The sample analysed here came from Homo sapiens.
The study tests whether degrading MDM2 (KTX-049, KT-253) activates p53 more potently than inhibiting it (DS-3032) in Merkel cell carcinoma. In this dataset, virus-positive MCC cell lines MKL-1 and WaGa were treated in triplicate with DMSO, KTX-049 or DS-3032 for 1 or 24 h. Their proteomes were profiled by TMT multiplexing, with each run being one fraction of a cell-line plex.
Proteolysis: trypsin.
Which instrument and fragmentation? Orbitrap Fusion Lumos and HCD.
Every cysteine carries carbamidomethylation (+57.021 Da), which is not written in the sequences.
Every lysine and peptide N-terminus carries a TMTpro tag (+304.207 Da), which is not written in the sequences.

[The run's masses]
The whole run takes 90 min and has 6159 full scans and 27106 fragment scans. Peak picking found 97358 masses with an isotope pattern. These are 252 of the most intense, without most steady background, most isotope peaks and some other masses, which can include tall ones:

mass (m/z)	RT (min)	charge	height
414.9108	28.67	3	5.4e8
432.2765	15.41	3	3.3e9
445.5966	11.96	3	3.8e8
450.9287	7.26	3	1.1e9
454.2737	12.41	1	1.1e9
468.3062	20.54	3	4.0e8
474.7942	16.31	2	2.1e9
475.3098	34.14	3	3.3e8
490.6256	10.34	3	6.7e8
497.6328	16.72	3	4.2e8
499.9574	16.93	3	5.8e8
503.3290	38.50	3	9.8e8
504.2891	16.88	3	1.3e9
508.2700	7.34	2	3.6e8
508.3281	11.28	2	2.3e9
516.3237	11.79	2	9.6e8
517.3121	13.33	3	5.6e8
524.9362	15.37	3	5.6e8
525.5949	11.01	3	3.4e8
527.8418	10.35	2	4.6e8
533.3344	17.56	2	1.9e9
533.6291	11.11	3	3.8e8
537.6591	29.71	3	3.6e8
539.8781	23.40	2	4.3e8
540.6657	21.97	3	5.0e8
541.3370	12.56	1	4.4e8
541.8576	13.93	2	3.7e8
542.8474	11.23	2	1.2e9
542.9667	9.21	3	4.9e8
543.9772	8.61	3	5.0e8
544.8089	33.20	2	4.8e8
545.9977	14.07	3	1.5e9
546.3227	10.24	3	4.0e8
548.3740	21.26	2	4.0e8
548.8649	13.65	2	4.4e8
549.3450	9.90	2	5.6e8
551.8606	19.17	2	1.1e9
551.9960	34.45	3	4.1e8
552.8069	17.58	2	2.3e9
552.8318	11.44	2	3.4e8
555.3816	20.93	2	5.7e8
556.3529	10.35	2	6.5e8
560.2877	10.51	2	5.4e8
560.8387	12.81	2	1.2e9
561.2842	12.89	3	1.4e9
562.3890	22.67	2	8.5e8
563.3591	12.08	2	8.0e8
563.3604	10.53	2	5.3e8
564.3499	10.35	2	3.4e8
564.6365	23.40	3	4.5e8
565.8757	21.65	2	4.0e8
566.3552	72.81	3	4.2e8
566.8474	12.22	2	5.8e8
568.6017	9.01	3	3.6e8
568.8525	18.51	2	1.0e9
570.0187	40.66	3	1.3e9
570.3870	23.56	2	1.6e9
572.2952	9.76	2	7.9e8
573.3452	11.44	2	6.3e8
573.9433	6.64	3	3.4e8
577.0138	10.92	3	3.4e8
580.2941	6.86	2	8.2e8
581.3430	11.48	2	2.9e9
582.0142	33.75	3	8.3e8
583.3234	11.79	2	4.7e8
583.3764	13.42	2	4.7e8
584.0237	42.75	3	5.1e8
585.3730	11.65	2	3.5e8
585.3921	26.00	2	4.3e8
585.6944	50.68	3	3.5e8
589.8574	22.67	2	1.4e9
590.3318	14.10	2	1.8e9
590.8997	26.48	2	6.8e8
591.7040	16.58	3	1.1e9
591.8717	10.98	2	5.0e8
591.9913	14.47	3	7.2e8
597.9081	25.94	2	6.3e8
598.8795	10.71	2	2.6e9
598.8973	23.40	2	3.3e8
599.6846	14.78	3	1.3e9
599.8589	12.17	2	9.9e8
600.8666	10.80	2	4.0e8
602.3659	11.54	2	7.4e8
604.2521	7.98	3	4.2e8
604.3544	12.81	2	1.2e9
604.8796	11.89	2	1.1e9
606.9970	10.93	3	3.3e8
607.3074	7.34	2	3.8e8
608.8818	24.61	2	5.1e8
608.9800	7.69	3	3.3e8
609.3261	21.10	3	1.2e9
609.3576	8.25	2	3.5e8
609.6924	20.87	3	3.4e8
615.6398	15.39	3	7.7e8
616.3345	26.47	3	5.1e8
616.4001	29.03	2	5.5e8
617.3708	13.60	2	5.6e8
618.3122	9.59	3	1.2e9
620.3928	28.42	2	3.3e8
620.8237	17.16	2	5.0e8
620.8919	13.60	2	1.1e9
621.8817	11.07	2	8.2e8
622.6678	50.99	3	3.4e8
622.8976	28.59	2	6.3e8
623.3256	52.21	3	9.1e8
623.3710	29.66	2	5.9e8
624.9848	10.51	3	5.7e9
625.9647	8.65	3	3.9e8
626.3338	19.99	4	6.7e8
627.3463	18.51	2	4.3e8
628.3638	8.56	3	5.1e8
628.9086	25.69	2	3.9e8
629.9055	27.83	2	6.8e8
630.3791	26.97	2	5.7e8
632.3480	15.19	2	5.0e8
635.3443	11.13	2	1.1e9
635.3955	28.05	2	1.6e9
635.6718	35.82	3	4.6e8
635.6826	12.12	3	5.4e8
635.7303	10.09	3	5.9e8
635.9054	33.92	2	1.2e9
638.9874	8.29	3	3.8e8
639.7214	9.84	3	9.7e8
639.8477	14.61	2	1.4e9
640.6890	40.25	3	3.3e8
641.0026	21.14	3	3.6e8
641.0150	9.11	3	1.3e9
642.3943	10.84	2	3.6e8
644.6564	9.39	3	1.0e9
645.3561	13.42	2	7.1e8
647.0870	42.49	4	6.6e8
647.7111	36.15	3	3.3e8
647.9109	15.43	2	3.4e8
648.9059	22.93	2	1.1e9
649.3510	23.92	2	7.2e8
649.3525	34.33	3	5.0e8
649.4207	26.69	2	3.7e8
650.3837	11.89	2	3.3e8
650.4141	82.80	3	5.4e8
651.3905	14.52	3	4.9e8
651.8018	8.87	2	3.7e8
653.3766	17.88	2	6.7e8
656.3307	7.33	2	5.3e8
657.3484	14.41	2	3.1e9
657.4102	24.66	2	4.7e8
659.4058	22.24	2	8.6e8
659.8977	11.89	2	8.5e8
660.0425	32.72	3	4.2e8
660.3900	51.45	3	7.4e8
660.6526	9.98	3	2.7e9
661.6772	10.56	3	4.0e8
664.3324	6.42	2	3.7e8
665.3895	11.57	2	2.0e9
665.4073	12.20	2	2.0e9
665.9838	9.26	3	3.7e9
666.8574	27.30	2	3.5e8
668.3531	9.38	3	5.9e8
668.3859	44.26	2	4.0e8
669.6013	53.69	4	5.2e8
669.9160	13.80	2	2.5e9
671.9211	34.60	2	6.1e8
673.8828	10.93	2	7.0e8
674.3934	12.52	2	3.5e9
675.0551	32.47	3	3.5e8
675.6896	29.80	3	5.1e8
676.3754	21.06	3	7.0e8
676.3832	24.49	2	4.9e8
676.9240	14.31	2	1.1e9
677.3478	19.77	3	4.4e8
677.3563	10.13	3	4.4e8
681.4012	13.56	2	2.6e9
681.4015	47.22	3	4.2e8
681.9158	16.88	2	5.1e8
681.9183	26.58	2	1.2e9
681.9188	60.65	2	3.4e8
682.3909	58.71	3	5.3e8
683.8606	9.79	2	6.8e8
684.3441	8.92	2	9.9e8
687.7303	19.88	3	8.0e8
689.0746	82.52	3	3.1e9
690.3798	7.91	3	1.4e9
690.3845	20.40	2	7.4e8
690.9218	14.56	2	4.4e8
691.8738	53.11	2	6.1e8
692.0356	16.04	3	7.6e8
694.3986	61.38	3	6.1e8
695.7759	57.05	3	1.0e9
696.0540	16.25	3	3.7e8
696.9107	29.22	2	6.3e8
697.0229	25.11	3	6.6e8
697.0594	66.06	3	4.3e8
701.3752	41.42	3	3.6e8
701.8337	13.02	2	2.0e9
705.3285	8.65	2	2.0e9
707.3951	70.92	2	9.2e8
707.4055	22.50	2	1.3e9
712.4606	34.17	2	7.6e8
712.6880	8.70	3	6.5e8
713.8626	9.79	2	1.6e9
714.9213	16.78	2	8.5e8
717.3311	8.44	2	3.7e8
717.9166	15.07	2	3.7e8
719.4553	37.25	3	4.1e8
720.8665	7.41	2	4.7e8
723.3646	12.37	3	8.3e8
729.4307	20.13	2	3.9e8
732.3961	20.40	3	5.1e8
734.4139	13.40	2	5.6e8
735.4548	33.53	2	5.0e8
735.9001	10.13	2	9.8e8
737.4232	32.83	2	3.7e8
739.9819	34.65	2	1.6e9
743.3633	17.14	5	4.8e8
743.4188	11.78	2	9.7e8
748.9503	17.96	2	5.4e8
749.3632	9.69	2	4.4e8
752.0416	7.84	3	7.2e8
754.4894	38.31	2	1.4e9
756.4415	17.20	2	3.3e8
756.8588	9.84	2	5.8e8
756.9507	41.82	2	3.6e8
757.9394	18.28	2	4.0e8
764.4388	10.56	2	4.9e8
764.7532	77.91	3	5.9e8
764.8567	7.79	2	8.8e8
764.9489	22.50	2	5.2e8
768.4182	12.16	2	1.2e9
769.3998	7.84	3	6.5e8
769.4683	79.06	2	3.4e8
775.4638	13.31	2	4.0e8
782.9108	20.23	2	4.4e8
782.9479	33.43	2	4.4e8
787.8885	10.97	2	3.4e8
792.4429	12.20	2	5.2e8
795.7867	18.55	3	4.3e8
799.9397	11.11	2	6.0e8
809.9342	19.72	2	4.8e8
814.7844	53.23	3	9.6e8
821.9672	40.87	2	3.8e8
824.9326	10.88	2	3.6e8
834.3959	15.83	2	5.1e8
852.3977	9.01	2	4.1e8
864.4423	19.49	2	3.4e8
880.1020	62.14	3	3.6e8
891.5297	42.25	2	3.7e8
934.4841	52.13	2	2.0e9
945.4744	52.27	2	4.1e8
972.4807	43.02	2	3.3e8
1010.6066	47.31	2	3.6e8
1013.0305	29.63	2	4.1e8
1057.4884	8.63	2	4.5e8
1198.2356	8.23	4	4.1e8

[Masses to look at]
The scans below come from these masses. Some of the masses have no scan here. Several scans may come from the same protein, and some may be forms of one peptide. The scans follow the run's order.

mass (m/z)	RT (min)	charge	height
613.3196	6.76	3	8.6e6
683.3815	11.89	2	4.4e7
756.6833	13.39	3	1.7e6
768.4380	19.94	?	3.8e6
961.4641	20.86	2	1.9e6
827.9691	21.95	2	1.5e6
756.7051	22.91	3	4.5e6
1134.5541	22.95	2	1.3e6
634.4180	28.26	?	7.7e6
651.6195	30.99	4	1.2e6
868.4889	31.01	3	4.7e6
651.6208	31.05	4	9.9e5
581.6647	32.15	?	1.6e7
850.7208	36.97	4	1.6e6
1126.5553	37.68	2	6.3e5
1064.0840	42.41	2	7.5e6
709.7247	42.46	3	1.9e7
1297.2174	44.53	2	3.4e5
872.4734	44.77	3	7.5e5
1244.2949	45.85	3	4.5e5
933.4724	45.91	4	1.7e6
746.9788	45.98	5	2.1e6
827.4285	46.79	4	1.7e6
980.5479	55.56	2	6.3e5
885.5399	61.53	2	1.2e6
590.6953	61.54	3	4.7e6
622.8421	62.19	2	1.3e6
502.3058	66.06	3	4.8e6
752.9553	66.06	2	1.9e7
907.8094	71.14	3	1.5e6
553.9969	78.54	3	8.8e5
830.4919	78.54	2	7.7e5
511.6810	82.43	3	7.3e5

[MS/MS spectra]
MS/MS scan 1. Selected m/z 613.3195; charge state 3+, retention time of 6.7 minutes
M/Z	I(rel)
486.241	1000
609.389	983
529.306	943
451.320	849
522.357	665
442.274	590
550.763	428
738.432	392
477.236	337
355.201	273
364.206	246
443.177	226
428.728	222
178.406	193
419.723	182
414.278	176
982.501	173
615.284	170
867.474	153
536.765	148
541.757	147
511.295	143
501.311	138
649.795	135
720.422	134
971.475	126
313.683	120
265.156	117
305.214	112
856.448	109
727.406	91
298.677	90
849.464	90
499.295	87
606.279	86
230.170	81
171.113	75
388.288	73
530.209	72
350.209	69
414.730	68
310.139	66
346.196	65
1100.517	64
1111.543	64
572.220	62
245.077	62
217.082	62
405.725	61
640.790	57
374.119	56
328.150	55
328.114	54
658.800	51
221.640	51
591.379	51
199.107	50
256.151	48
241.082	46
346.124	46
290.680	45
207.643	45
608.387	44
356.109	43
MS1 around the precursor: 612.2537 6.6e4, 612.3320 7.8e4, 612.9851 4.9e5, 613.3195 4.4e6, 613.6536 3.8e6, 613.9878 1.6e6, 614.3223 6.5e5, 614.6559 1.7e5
Annotation: internal-PT-28 = 171.113; internal-PT = 199.107; internal-ES = 217.082; b1^2 = 221.640; internal-ED = 245.077; b2-18^2 = 256.151; b2^2 = 265.156; intact tag = 305.214; internal-PTE-18 = 310.139; b3^2 = 313.683; internal-TED-18 = 328.114; internal-PTE = 328.150; internal-TED = 346.124; b4-18^2 = 355.201; internal-EDE-18 = 356.109; b4^2 = 364.206; internal-EDE = 374.119; a1 = 414.278; b5-18^2 = 419.723; b5^2 = 428.728; b1 = 442.274; internal-PTED = 443.177; y1 = 451.320; b6-18^2 = 477.236; b6^2 = 486.241; a2 = 501.311; b2-18 = 511.295; y2 = 522.357; b2 = 529.306; b7-18^2 = 541.757; b7^2 = 550.763; internal-PTEDE = 572.220; y3-18 = 591.379; b8-18^2 = 606.279; y3 = 609.389; b8^2 = 615.284; b9-18^2 = 649.795; b9^2 = 658.800; y4-18 = 720.422; b4 = 727.406; y4 = 738.432; y5-18 = 849.464; b5 = 856.448; y5 = 867.474; b6 = 971.475; y6 = 982.501; b7 = 1100.517; y7 = 1111.543
Matches:
1. HSPTEDEESAK (confidence 99%)
From: Microtubule-associated protein 1B (MAP1B, P46821)

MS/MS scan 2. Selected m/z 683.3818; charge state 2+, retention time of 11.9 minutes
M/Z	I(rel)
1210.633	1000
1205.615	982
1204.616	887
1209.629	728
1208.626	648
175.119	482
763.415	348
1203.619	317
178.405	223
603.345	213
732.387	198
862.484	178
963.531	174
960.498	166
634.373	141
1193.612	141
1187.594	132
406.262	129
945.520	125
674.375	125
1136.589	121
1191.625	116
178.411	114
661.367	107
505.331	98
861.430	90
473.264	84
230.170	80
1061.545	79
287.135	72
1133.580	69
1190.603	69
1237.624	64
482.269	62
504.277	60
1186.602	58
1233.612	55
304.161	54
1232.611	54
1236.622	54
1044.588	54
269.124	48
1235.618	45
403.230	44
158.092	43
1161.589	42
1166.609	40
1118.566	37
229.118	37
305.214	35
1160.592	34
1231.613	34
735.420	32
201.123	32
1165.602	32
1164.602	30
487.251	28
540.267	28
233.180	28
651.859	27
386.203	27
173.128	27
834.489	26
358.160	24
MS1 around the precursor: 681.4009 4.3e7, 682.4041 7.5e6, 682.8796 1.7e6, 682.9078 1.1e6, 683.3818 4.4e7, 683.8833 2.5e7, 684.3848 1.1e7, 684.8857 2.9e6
Annotation: y1-17 = 158.092; y1 = 175.119; y2-17 = 287.135; y2 = 304.161; intact tag = 305.214; internal-VEE = 358.160; y3-17 = 386.203; y3 = 403.230; b1 = 406.262; y4-17 = 487.251; y4 = 504.277; b2 = 505.331; y5 = 603.345; b3 = 634.373; prec-18^2 = 674.375; y6 = 732.387; a4 = 735.420; b4 = 763.415; a5 = 834.489; y7 = 861.430; b5 = 862.484; b6-18 = 945.520; y8 = 960.498; b6 = 963.531; b7-18 = 1044.588
Matches:
1. TVEEVTVER (confidence 99%)
From: Tight junction protein 1 (TJP1, Q07157)

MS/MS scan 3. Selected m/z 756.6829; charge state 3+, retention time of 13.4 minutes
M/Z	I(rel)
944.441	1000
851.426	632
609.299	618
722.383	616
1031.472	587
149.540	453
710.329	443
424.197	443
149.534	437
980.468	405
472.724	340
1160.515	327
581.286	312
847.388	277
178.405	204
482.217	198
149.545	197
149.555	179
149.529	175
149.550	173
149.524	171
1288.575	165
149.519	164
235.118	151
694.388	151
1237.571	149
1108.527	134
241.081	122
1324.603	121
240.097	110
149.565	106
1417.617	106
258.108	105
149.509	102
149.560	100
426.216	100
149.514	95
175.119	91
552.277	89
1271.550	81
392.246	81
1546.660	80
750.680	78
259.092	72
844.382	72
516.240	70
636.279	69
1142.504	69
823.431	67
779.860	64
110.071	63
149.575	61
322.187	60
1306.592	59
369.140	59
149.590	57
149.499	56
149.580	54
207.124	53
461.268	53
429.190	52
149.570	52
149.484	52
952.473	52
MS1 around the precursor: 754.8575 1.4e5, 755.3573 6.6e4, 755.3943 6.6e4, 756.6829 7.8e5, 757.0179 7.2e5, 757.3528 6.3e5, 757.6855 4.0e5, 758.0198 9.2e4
Annotation: imm H = 110.071; y1 = 175.119; internal-PH-28 = 207.124; internal-PH = 235.118; internal-EQ-18 = 240.097; internal-EE-18 = 241.081; internal-EQ = 258.108; internal-EE = 259.092; y2 = 322.187; b1 = 392.246; y6^2 = 424.197; y7^2 = 472.724; y3 = 482.217; y8^2 = 516.240; b2 = 552.277; y4 = 581.286; b3 = 609.299; y10-17^2 = 636.279; a4 = 694.388; y5 = 710.329; b4 = 722.383; prec-18^3 = 750.680; b11^2 = 779.860; a5 = 823.431; b12^2 = 844.382; y6 = 847.388; b5 = 851.426; y7 = 944.441; a6 = 952.473; b6 = 980.468; y8 = 1031.472; b7 = 1108.527; y9-18 = 1142.504; y9 = 1160.515; b8 = 1237.571; y10-17 = 1271.550; y10 = 1288.575; b9-18 = 1306.592; b9 = 1324.603; y11 = 1417.617; y12 = 1546.660
Matches:
1. SCGLEEQESPHEVCFR (confidence 99%)
From: Zinc finger protein 30 homolog (ZFP30, Q9Y2G7)

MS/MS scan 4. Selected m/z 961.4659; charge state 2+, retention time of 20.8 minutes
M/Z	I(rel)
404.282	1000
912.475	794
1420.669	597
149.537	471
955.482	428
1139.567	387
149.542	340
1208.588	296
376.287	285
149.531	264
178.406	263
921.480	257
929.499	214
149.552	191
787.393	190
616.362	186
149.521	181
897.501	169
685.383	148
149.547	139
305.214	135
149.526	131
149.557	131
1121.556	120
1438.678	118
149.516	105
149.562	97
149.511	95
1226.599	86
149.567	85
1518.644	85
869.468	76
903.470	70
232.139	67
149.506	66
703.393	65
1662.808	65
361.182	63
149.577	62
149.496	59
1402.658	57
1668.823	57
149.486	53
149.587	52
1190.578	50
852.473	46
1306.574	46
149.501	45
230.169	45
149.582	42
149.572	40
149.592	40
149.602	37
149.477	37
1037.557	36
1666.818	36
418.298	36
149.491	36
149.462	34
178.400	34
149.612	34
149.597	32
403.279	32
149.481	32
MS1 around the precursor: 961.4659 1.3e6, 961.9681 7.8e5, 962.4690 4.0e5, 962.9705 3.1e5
Annotation: y2 = 232.139; intact tag = 305.214; y3 = 361.182; a1 = 376.287; b1 = 404.282; b3 = 616.362; b4-98 = 685.383; y7 = 787.393; b6-98 = 869.468; prec-98^2 = 912.475; y9 = 955.482; b8-98 = 1037.557; y11-18 = 1121.556; y11 = 1139.567; y12-98 = 1208.588; y12 = 1306.574; y14-98 = 1420.669; y14 = 1518.644
Matches:
1. VPDS[Phospho]PSPAPSLEEGR (confidence 70%)
2. VPDSPS[Phospho]PAPSLEEGR (confidence 25%)
The site of the modification is ambiguous.
From: Dachshund homolog 1 (DACH1, Q9UI36)

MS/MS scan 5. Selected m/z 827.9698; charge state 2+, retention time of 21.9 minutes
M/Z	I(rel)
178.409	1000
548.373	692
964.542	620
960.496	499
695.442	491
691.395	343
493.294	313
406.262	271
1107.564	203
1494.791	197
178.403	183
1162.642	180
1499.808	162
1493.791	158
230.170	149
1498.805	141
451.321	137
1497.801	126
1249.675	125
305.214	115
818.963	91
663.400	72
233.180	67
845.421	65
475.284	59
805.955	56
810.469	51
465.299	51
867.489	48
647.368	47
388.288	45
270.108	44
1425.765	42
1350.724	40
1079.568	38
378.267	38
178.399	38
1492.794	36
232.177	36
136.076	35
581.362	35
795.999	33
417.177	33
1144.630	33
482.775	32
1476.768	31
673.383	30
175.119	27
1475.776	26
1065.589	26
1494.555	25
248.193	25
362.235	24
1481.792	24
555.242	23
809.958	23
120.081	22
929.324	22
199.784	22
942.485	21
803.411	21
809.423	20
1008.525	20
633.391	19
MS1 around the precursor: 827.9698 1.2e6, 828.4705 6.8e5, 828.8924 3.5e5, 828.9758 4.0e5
Annotation: imm F = 120.081; internal-PGD = 270.108; intact tag = 305.214; a1 = 378.267; b1 = 406.262; internal-PGDF = 417.177; y1 = 451.321; a2 = 465.299; b2-18 = 475.284; y6^2 = 482.775; b2 = 493.294; y2 = 548.373; a4 = 663.400; b4-18 = 673.383; b4 = 691.395; y3 = 695.442; y4 = 810.469; prec-18^2 = 818.963; y5 = 867.489; b7-18 = 942.485; b7 = 960.496; y6 = 964.542; y7 = 1065.589; a8 = 1079.568; b8 = 1107.564; y8-18 = 1144.630; y8 = 1162.642; y9 = 1249.675
Matches:
1. TSPTPGDFPK (confidence 99%)
From: TBC1 domain family member 2B (TBC1D2B, Q9UPU7)

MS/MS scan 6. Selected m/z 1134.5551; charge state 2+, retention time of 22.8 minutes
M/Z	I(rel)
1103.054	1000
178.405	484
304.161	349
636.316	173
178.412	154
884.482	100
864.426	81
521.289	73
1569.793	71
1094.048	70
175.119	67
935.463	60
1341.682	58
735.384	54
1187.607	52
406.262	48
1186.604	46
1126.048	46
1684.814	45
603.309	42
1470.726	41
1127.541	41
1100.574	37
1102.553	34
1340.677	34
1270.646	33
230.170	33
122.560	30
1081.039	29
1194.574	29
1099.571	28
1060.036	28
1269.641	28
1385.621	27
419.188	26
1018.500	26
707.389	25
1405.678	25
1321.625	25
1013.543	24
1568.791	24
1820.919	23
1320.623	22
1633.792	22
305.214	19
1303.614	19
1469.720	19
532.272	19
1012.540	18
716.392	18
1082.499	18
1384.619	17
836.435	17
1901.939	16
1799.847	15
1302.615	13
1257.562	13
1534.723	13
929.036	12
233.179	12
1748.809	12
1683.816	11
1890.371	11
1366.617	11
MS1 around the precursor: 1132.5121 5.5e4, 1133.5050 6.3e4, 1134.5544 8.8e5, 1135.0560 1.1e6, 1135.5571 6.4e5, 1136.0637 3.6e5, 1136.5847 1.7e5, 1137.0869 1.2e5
Annotation: y1 = 175.119; y2 = 304.161; intact tag = 305.214; b1 = 406.262; y3 = 419.188; b2 = 521.289; y4 = 532.272; y5 = 603.309; b3 = 636.316; a4 = 707.389; y6 = 716.392; b4 = 735.384; a5 = 836.435; b5 = 864.426; y8 = 884.482; b6 = 935.463; y9 = 1012.540; b7-64 = 1018.500; b7 = 1082.499; y10 = 1099.571; y10 M+1 = 1100.574; prec-64^2 = 1102.553; prec-17^2 = 1126.048; y11 = 1186.604; y11 M+1 = 1187.607; y12-64 = 1269.641; y12-64 M+1 = 1270.646; b10-64 = 1320.623; b10-64 M+1 = 1321.625; y13-64 = 1340.677; b10-18 = 1366.617; b10 = 1384.619; b10 M+1 = 1385.621; y14-64 = 1469.720; y15-64 = 1568.791; y16-64 = 1683.816
Matches:
1. TDDVEAM[Oxidation]SSQPALALDER (confidence 99%)
From: Microtubule-associated protein 1B (MAP1B, P46821)

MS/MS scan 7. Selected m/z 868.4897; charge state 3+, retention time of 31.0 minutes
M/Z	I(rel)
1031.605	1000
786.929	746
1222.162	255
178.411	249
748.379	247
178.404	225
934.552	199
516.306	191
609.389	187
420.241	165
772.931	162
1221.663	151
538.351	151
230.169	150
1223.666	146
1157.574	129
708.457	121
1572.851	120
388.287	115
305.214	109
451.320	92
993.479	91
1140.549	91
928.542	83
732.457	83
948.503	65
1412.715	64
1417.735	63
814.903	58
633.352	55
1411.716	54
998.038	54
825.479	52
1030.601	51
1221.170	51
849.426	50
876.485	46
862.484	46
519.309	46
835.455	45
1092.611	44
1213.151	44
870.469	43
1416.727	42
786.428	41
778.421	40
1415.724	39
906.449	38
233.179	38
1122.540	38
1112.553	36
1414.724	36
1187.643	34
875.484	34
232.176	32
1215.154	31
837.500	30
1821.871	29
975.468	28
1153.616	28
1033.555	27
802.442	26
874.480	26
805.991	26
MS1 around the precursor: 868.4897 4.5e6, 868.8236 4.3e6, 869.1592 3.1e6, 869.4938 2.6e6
Annotation: intact tag = 305.214; b1 = 420.241; y1 = 451.320; y7^2 = 516.306; b2 = 519.309; y2 = 538.351; y3 = 609.389; b3 = 633.352; y4 = 708.457; y8^2 = 732.457; b4 = 748.379; b9-17^2 = 778.421; b9^2 = 786.929; y9^2 = 805.991; b10^2 = 835.455; y5 = 837.500; b5 = 849.426; prec-18^3 = 862.484; b6 = 906.449; y12^2 = 928.542; y6 = 934.552; b12^2 = 948.503; b7-18 = 975.468; b7 = 993.479; b13^2 = 998.038; y7 = 1031.605; b14^2 = 1033.555; y15^2 = 1092.611; a8 = 1112.553; b8-18 = 1122.540; b8 = 1140.549; b9 = 1572.851
Matches:
1. DVNDTGSFKPPEVASK (confidence 99%)
From: Tight junction protein 1 (TJP1, Q07157)

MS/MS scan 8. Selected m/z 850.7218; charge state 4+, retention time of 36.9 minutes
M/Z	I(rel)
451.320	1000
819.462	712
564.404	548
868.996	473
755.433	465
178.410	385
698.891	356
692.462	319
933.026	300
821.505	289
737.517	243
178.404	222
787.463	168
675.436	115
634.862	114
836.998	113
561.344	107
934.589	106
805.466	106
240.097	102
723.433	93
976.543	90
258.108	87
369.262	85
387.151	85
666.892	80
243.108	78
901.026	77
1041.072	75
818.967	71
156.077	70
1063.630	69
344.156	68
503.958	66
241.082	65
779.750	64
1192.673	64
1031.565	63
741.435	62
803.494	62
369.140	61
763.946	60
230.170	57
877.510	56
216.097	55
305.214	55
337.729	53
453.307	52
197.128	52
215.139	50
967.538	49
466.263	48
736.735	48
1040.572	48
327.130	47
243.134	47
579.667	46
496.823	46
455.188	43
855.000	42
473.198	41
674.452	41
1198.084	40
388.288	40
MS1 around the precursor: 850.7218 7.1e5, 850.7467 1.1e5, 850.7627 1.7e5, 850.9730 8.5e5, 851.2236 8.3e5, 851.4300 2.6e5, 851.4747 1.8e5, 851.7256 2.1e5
Annotation: internal-EL-28 = 215.139; internal-QS = 216.097; internal-QE-18 = 240.097; internal-EL = 243.134; internal-QE = 258.108; intact tag = 305.214; internal-QSQ = 344.156; internal-QEE-18 = 369.140; b1^2 = 369.262; internal-QEE = 387.151; y1 = 451.320; b3^2 = 453.307; internal-SQQE = 473.198; b4^2 = 496.823; b5^2 = 561.344; y2 = 564.404; b6^2 = 634.862; y3-18 = 674.452; y3-17 = 675.436; y3 = 692.462; b7^2 = 698.891; b1 = 737.517; b8^2 = 755.433; y4-18 = 803.494; b9^2 = 819.462; y4 = 821.505; b10^2 = 868.996; b11^2 = 933.026; y5 = 934.589; b12-18^2 = 967.538; b12^2 = 976.543; b13-18^2 = 1031.565; b13^2 = 1040.572; b13^2 M+1 = 1041.072; y6 = 1063.630; y7 = 1192.673
Matches:
1. KPASEM[Oxidation]QLQVQSQQEELEQLK (confidence 99%)
From: TBC1 domain family member 2B (TBC1D2B, Q9UPU7)

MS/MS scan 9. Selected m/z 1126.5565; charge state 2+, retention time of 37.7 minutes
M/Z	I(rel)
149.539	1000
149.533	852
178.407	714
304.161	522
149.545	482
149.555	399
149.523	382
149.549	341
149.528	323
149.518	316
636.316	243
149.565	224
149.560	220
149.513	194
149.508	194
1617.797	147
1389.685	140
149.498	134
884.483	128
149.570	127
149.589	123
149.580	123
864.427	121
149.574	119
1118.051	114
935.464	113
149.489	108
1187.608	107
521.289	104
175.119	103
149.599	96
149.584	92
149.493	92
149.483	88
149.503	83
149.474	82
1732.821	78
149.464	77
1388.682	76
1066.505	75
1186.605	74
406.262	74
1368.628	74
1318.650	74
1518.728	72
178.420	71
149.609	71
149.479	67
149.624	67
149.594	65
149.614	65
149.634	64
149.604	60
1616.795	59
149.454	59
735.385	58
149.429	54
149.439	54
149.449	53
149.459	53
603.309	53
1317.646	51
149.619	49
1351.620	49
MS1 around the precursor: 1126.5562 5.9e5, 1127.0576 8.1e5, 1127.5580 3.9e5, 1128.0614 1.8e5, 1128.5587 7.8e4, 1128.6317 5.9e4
Relative to scan 6, the neutral mass is about 16.00 Da lighter. Recurring here: that scan's b4, b5, b6, y1, y2, y5, y8 and y11. Moved by the same mass: that scan's b7 to 1066.505, b10 to 1368.628.
Annotation: y1 = 175.119; y2 = 304.161; b1 = 406.262; b2 = 521.289; y5 = 603.309; b3 = 636.316; b4 = 735.385; b5 = 864.427; y8 = 884.483; b6 = 935.464; b7 = 1066.505; prec-17^2 = 1118.051; y11 = 1186.605; y11 M+1 = 1187.608; y12 = 1317.646; y12 M+1 = 1318.650; b10 = 1368.628; y13 = 1388.682; y15 = 1616.795
Matches:
1. TDDVEAMSSQPALALDER (confidence 99%)
From: Microtubule-associated protein 1B (MAP1B, P46821)

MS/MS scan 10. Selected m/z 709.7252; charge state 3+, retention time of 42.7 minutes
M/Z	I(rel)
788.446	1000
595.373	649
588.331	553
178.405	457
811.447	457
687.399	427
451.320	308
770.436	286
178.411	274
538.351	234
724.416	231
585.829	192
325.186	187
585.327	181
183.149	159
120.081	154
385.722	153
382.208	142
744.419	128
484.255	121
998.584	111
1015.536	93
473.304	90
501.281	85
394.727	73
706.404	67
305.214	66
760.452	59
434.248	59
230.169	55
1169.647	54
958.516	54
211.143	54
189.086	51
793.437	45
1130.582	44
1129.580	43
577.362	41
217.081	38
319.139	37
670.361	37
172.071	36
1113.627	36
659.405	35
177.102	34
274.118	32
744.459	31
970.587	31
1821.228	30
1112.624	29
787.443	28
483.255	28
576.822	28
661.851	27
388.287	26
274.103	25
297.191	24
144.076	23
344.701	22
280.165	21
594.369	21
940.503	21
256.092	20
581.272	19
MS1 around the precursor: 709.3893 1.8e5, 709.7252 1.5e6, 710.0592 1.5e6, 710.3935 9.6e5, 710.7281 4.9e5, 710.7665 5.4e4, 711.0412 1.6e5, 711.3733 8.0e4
Annotation: imm F = 120.081; internal-NG-28 = 144.076; internal-NG = 172.071; internal-PL-28 = 183.149; internal-SE-28 = 189.086; internal-PL = 211.143; internal-SE = 217.081; internal-SEG-18 = 256.092; internal-SEG = 274.103; intact tag = 305.214; internal-NGF = 319.139; internal-PLN = 325.186; internal-PLNG = 382.208; y1 = 451.320; b2 = 473.304; y2 = 538.351; y3-18 = 577.362; b3 = 588.331; y3 = 595.373; a4 = 659.405; y10-17^2 = 661.851; y10^2 = 670.361; b4 = 687.399; y4-18 = 706.404; y4 = 724.416; a5 = 760.452; b5-18 = 770.436; b5 = 788.446; y5-18 = 793.437; y5 = 811.447; y6-18 = 940.503; y6 = 958.516; a7 = 970.587; b7 = 998.584; y7 = 1015.536; b8 = 1112.624; b8 M+1 = 1113.627; y8 = 1129.580; y8 M+1 = 1130.582; b9 = 1169.647
Matches:
1. PADVTPLNGFSEGSK (confidence 99%)
From: Microtubule-associated protein 1B (MAP1B, P46821)

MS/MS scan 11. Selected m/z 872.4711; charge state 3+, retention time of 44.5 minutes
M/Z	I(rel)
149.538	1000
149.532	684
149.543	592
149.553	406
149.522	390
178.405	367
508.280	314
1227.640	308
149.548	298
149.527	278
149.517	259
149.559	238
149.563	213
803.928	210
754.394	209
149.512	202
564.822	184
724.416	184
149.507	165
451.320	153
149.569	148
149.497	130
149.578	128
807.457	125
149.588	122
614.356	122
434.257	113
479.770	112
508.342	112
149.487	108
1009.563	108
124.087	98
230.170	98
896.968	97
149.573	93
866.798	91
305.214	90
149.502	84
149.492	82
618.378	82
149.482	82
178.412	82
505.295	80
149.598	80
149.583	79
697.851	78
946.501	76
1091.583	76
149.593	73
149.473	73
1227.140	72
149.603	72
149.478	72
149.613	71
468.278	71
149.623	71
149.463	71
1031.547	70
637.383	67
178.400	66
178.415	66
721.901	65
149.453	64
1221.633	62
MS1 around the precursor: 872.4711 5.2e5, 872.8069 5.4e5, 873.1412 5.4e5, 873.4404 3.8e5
Annotation: nothing assigned
Matches: unidentified

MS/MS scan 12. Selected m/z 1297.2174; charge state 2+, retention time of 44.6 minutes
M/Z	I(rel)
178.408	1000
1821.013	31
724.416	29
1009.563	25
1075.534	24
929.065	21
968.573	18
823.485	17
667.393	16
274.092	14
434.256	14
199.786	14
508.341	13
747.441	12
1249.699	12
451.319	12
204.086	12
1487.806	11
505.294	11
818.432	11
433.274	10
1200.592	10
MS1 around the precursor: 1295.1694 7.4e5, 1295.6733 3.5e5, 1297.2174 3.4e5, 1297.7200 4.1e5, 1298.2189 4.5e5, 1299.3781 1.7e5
Annotation: b1 = 434.256; y1 = 451.319; b2 = 505.294; y2 = 508.341; y4 = 724.416; y5 = 823.485; y6 = 1009.563
Matches:
1. EAIQQQQNQLVWVSEGK (confidence 90%)
From: Tight junction protein 1 (TJP1, Q07157)

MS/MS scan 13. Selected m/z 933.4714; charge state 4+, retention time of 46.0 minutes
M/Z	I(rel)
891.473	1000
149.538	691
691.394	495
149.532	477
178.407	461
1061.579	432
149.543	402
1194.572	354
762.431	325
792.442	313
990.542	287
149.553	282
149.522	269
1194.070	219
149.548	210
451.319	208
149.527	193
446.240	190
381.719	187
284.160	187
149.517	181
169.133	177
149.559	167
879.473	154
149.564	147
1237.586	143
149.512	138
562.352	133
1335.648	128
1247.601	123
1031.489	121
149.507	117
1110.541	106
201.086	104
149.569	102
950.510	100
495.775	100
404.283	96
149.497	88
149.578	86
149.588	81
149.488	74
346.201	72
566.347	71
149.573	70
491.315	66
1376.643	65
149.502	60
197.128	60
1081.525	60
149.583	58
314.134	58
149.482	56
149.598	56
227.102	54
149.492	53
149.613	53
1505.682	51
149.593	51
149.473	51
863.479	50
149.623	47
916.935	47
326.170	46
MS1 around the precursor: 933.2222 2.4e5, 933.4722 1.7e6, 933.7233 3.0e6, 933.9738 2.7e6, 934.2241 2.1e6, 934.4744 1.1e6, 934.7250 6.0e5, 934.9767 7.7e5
Annotation: internal-PV-28 = 169.133; internal-PV = 197.128; internal-AE = 201.086; internal-PE = 227.102; internal-PVS = 284.160; internal-SPE = 314.134; internal-PEV = 326.170; b1 = 404.283; y1 = 451.319; b2 = 491.315; b3 = 562.352; y2 = 566.347; b4 = 691.394; b5 = 762.431; y4 = 792.442; a6 = 863.479; y5 = 879.473; b6 = 891.473; y13^2 = 916.935; y6 = 950.510; b7 = 990.542; y15^2 = 1031.489; b8 = 1061.579; y7 = 1110.541; y18^2 = 1194.070; y18^2 M+1 = 1194.572; y19^2 = 1237.586; y8 = 1247.601; y21^2 = 1335.648; y9 = 1376.643; y10 = 1505.682
Matches:
1. VSAEAEVAPVSPEVTQEVVEEHCASPEDK (confidence 99%)
From: Microtubule-associated protein 1B (MAP1B, P46821)

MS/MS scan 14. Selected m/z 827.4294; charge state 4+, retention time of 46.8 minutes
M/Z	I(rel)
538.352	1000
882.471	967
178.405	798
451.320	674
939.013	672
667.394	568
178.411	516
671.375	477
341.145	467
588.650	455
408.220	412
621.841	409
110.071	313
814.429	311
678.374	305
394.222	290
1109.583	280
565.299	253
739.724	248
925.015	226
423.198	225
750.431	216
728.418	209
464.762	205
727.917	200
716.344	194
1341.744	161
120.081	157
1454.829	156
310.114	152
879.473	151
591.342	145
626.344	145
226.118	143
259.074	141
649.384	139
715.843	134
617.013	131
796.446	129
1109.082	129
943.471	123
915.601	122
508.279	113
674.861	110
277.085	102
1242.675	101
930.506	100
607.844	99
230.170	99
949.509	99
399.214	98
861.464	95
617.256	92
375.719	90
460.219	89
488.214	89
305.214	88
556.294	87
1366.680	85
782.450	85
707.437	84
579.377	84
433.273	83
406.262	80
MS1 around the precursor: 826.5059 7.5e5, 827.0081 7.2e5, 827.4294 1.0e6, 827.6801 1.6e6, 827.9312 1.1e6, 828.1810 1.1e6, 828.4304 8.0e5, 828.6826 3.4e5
Annotation: imm H = 110.071; imm F = 120.081; internal-PQ = 226.118; internal-EM[Oxidation]-18 = 259.074; internal-EM[Oxidation] = 277.085; intact tag = 305.214; internal-HGD = 310.114; internal-PQD = 341.145; b5-18^2 = 399.214; b1 = 406.262; b5^2 = 408.220; internal-LHGD = 423.198; y1 = 451.320; b6^2 = 464.762; internal-PQDF = 488.214; b7^2 = 508.279; y2 = 538.352; b8-18^2 = 556.294; b8^2 = 565.299; b14^3 = 588.650; b3 = 591.342; internal-PQDFE = 617.256; b9^2 = 621.841; b15^3 = 626.344; y3-18 = 649.384; y3 = 667.394; b10^2 = 671.375; b4 = 678.374; y9^2 = 715.843; y9^2 M+1 = 716.344; b11^2 = 727.917; b11^2 M+1 = 728.418; b18^3 = 739.724; y4-64 = 750.431; b12^2 = 796.446; y4 = 814.429; y5-64 = 879.473; b14^2 = 882.471; b15-17^2 = 930.506; b15^2 = 939.013; y5 = 943.471; b18^2 = 1109.082; b18^2 M+1 = 1109.583; b9 = 1242.675; b10 = 1341.744; y9-64 = 1366.680; b11 = 1454.829
Matches:
1. TANSHLSNLVLHGDIPQDFEM[Oxidation]ESK (confidence 99%)
From: Ubiquitin carboxyl-terminal hydrolase 16 (USP16, Q9Y5T5)

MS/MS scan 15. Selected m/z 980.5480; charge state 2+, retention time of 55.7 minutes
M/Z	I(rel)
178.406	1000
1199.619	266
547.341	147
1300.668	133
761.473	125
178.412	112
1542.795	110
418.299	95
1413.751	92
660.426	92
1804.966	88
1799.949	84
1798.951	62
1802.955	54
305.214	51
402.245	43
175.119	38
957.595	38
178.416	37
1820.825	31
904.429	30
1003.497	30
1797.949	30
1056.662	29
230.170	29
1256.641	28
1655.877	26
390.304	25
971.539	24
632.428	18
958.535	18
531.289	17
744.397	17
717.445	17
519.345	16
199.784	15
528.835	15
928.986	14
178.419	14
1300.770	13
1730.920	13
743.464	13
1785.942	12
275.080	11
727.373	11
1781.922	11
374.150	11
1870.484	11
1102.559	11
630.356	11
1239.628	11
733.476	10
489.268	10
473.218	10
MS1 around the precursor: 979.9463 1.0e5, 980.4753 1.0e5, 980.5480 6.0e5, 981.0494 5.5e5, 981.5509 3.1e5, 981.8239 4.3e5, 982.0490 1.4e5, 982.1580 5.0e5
Annotation: y1 = 175.119; internal-CN = 275.080; intact tag = 305.214; internal-VCN = 374.150; a1 = 390.304; y3 = 402.245; b1 = 418.299; internal-VVCN = 473.218; a2 = 519.345; y4 = 531.289; b2 = 547.341; y5 = 630.356; a3 = 632.428; b3 = 660.426; y6-17 = 727.373; a4 = 733.476; b4-18 = 743.464; y6 = 744.397; b4 = 761.473; y7 = 904.429; b6 = 957.595; prec-18^2 = 971.539; y8 = 1003.497; b7 = 1056.662; y9 = 1102.559; y10 = 1199.619; y11 = 1300.668; y12 = 1413.751; y13 = 1542.795
Matches:
1. LEITPVVCNVEQVR (confidence 99%)
From: Dachshund homolog 1 (DACH1, Q9UI36)

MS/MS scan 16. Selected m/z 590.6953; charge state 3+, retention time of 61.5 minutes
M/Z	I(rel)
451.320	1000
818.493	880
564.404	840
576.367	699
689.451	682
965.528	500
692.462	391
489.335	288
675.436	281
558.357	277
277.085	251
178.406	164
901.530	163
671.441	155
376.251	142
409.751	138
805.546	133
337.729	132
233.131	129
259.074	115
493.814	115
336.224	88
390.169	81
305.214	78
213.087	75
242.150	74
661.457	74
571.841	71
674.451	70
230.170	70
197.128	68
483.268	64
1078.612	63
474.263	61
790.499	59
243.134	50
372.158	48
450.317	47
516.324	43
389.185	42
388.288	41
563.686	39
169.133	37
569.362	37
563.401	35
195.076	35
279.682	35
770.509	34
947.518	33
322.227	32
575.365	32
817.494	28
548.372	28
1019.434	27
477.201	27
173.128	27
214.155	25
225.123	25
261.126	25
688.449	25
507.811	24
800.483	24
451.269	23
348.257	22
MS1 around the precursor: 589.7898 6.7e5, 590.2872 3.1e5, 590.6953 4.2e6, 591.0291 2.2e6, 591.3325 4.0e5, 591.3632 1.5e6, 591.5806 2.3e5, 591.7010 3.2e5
Annotation: internal-IQ-28 = 214.155; internal-LE-18 = 225.123; internal-M[Oxidation]I-28 = 233.131; internal-IQ = 242.150; internal-LE = 243.134; internal-EM[Oxidation]-18 = 259.074; internal-M[Oxidation]I = 261.126; internal-EM[Oxidation] = 277.085; intact tag = 305.214; a1 = 348.257; internal-LEM[Oxidation]-18 = 372.158; b1 = 376.251; internal-M[Oxidation]IQ = 389.185; internal-LEM[Oxidation] = 390.169; y1 = 451.320; internal-SLEM[Oxidation] = 477.201; b2 = 489.335; a3 = 548.372; b3-18 = 558.357; y2 = 564.404; prec-64^3 = 569.362; b3 = 576.367; a4 = 661.457; b4-18 = 671.441; y3-18 = 674.451; y3-17 = 675.436; b4 = 689.451; y3 = 692.462; a5 = 790.499; b5-18 = 800.483; y4 = 805.546; b5 = 818.493; b6-64 = 901.530; b6-18 = 947.518; b6 = 965.528; b7 = 1078.612
Matches:
1. ALSLEM[Oxidation]IQLK (confidence 99%)
From: cGMP-dependent protein kinase 2 (PRKG2, Q13237)

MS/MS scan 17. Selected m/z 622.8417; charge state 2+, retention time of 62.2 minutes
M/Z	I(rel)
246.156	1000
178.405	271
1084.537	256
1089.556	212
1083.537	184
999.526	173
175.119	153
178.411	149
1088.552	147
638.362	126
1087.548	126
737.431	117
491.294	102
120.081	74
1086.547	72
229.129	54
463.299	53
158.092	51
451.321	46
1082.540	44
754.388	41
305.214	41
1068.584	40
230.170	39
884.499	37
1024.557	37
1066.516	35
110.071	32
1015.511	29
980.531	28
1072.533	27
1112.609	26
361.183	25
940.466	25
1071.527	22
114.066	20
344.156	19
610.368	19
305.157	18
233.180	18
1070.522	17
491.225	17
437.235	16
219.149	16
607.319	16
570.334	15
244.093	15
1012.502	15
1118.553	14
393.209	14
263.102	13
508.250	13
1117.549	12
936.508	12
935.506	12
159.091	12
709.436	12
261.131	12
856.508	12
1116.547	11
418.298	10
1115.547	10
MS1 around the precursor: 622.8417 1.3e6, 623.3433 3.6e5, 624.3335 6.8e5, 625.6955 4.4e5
Annotation: imm F = 120.081; y1-17 = 158.092; imm W = 159.091; y1 = 175.119; y2-17 = 229.129; y2 = 246.156; internal-FD = 263.102; intact tag = 305.214; y3-17 = 344.156; y3 = 361.183; a1 = 463.299; y4-17 = 491.225; b1 = 491.294; y4 = 508.250; y5 = 607.319; a2 = 610.368; b2 = 638.362; a3 = 709.436; b3 = 737.431; y6 = 754.388; a4 = 856.508; b4 = 884.499; b5 = 999.526
Matches:
1. WFVFDAR (confidence 99%)
From: TBC1 domain family member 2B (TBC1D2B, Q9UPU7)

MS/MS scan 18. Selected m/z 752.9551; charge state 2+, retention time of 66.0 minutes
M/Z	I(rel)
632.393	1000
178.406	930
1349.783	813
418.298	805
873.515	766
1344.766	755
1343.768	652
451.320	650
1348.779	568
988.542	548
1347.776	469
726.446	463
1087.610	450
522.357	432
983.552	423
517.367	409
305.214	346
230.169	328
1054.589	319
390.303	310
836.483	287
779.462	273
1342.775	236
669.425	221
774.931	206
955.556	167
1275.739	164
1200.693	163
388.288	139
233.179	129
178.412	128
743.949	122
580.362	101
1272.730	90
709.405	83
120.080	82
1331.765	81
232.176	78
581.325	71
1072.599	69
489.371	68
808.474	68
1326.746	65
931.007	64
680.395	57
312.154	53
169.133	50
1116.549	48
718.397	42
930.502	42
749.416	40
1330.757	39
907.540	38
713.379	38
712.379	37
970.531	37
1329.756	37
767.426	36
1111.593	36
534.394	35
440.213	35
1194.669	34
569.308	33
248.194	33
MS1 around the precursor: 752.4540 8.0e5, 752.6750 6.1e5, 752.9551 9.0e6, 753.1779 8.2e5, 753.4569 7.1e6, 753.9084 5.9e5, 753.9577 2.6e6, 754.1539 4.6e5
Annotation: imm F = 120.080; intact tag = 305.214; a1 = 390.303; b1 = 418.298; y1 = 451.320; a2 = 489.371; b2 = 517.367; y2 = 522.357; b3 = 632.393; y3 = 669.425; y4 = 726.446; prec-18^2 = 743.949; b4 = 779.462; b5 = 836.483; y5 = 873.515; a6 = 955.556; y6-18 = 970.531; b6 = 983.552; y6 = 988.542; b7 = 1054.589; y7 = 1087.610
Matches:
1. LVDFGFAK (confidence 99%)
From: cGMP-dependent protein kinase 2 (PRKG2, Q13237) (or a close relative)

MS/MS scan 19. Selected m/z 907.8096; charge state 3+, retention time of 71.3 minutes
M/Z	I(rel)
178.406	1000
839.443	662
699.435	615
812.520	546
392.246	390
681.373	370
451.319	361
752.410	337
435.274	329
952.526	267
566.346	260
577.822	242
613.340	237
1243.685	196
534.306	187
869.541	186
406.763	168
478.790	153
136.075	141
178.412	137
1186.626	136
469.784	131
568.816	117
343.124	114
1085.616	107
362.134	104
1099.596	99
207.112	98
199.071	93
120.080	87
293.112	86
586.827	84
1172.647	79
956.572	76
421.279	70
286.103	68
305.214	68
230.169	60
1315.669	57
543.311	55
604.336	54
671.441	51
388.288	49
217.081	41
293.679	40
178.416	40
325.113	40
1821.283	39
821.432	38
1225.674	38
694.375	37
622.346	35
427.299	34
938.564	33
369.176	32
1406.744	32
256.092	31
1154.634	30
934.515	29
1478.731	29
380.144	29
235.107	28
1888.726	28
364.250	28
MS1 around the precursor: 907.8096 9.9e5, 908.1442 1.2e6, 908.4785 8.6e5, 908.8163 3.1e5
Annotation: imm F = 120.080; imm Y = 136.075; internal-SE-18 = 199.071; internal-AY-28 = 207.112; internal-SE = 217.081; internal-AY = 235.107; internal-YE = 293.112; intact tag = 305.214; internal-YES-18 = 362.134; a1 = 364.250; internal-YES = 380.144; b1 = 392.246; internal-PPLI = 421.279; y1 = 451.319; y2 = 566.346; a4 = 671.441; y3 = 681.373; b4 = 699.435; y4 = 752.410; b5 = 812.520; y5-18 = 821.432; y5 = 839.443; b6 = 869.541; y6-18 = 934.515; b7-18 = 938.564; y6 = 952.526; b7 = 956.572; b8 = 1085.616; y7 = 1099.596; b9-18 = 1154.634; b9 = 1172.647; y8 = 1186.626; b10-18 = 1225.674; b10 = 1243.685; y9 = 1315.669; b11 = 1406.744; y10 = 1478.731
Matches:
1. SPPLIGSESAYESFLSADDK (confidence 99%)
From: Microtubule-associated protein 1B (MAP1B, P46821)

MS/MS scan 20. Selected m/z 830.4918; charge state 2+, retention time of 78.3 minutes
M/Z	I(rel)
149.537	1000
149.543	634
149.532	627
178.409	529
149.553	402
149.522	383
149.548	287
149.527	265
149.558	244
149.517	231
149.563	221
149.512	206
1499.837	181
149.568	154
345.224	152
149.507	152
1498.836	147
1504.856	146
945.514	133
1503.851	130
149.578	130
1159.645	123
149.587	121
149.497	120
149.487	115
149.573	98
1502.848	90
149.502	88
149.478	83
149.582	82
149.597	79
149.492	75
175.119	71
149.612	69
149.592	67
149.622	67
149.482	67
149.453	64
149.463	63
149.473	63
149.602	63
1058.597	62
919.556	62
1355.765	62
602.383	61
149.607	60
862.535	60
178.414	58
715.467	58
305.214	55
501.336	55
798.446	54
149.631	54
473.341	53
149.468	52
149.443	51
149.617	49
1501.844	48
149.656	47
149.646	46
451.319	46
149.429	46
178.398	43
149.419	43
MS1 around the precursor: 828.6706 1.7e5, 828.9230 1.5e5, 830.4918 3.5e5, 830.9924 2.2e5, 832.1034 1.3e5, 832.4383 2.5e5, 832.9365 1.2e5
Annotation: y1 = 175.119; intact tag = 305.214; y3 = 345.224; a2 = 473.341; b2 = 501.336; b3 = 602.383; b4 = 715.467; y8 = 798.446; b5 = 862.535; b6 = 919.556; y9 = 945.514; y10 = 1058.597; y11 = 1159.645
Matches:
1. PVTIFGPIADVAR (confidence 90%)
From: Tight junction protein 1 (TJP1, Q07157)

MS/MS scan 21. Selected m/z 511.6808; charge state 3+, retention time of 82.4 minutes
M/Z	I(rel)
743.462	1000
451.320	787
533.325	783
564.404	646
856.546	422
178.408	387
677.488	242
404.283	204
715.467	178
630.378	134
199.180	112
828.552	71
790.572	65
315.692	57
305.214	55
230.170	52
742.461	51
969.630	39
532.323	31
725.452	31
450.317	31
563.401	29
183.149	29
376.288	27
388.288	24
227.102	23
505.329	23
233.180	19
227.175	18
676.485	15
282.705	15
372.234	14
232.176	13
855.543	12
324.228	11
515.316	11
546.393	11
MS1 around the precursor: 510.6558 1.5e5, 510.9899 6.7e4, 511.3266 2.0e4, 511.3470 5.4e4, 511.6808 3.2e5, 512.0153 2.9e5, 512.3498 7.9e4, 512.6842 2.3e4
Annotation: internal-LL-28 = 199.180; internal-EP = 227.102; internal-LL = 227.175; y2^2 = 282.705; intact tag = 305.214; internal-PLL = 324.228; a1 = 376.288; b1 = 404.283; y1 = 451.320; a2 = 505.329; b2-18 = 515.316; b2 = 533.325; y2-18 = 546.393; y2 = 564.404; b3 = 630.378; y3 = 677.488; a4 = 715.467; b4-18 = 725.452; b4 = 743.462; y4 = 790.572; a5 = 828.552; b5 = 856.546; b6 = 969.630
Matches:
1. VEPLLLLK (confidence 99%)
From: BLOC-3 complex member HPS4 (HPS4, Q9NQG7)

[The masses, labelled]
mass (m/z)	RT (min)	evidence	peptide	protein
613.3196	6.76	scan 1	HSPTEDEESAK	MAP1B
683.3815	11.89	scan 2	TVEEVTVER	TJP1
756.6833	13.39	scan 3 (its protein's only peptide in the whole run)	SCGLEEQESPHEVCFR	ZFP30 (rests on one peptide)
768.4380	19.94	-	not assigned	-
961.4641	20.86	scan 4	VPDS[Phospho]PSPAPSLEEGR (site uncertain)	DACH1
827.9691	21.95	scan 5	TSPTPGDFPK	TBC1D2B
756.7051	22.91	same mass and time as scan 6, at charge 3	TDDVEAM[Oxidation]SSQPALALDER	MAP1B
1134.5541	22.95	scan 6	TDDVEAM[Oxidation]SSQPALALDER	MAP1B
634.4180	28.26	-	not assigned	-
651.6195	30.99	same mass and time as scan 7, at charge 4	DVNDTGSFKPPEVASK	TJP1
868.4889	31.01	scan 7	DVNDTGSFKPPEVASK	TJP1
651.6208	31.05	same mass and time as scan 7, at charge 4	DVNDTGSFKPPEVASK	TJP1
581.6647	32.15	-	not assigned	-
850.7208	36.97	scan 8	KPASEM[Oxidation]QLQVQSQQEELEQLK	TBC1D2B
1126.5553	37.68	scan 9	TDDVEAMSSQPALALDER	MAP1B
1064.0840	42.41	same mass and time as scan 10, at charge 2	PADVTPLNGFSEGSK	MAP1B
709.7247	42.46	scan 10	PADVTPLNGFSEGSK	MAP1B
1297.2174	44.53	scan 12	EAIQQQQNQLVWVSEGK	TJP1
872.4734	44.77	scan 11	not assigned	-
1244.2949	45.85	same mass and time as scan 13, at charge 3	VSAEAEVAPVSPEVTQEVVEEHCASPEDK	MAP1B
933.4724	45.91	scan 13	VSAEAEVAPVSPEVTQEVVEEHCASPEDK	MAP1B
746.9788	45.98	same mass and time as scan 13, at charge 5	VSAEAEVAPVSPEVTQEVVEEHCASPEDK	MAP1B
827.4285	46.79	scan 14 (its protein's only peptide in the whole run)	TANSHLSNLVLHGDIPQDFEM[Oxidation]ESK	USP16 (rests on one peptide)
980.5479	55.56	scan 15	LEITPVVCNVEQVR	DACH1
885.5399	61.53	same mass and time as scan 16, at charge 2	ALSLEM[Oxidation]IQLK	PRKG2
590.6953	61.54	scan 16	ALSLEM[Oxidation]IQLK	PRKG2
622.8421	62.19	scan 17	WFVFDAR	TBC1D2B
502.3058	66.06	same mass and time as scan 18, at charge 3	LVDFGFAK	PRKG2 (or a close relative)
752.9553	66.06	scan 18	LVDFGFAK	PRKG2 (or a close relative)
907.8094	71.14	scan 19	SPPLIGSESAYESFLSADDK	MAP1B
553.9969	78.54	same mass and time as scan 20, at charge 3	PVTIFGPIADVAR	TJP1
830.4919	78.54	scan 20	PVTIFGPIADVAR	TJP1
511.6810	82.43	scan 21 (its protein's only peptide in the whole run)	VEPLLLLK	HPS4 (rests on one peptide)

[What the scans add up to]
- Scans 1, 6, 9, 10, 13 and 19: 5 peptides of Microtubule-associated protein 1B (MAP1B, P46821). These scans cover residues 969-979, 1177-1191, 1288-1316, 1400-1419 and 1478-1495 of its 2468 residues.
- Scans 2, 7, 12 and 20: 4 peptides of Tight junction protein 1 (TJP1, Q07157). These scans cover residues 366-374, 646-658, 788-804 and 1284-1299 of its 1748 residues.
- Scans 4 and 15: 2 peptides of Dachshund homolog 1 (DACH1, Q9UI36). These scans cover residues 236-249 and 488-502 of its 758 residues.
- Scans 5, 8 and 17: 3 peptides of TBC1 domain family member 2B (TBC1D2B, Q9UPU7). These scans cover residues 57-63, 154-163 and 335-355 of its 963 residues.
- Scans 16 and 18: 2 peptides of cGMP-dependent protein kinase 2 (PRKG2, Q13237). These scans cover residues 429-438 and 592-599 of its 762 residues. 1 of the peptides could also come from a close relative.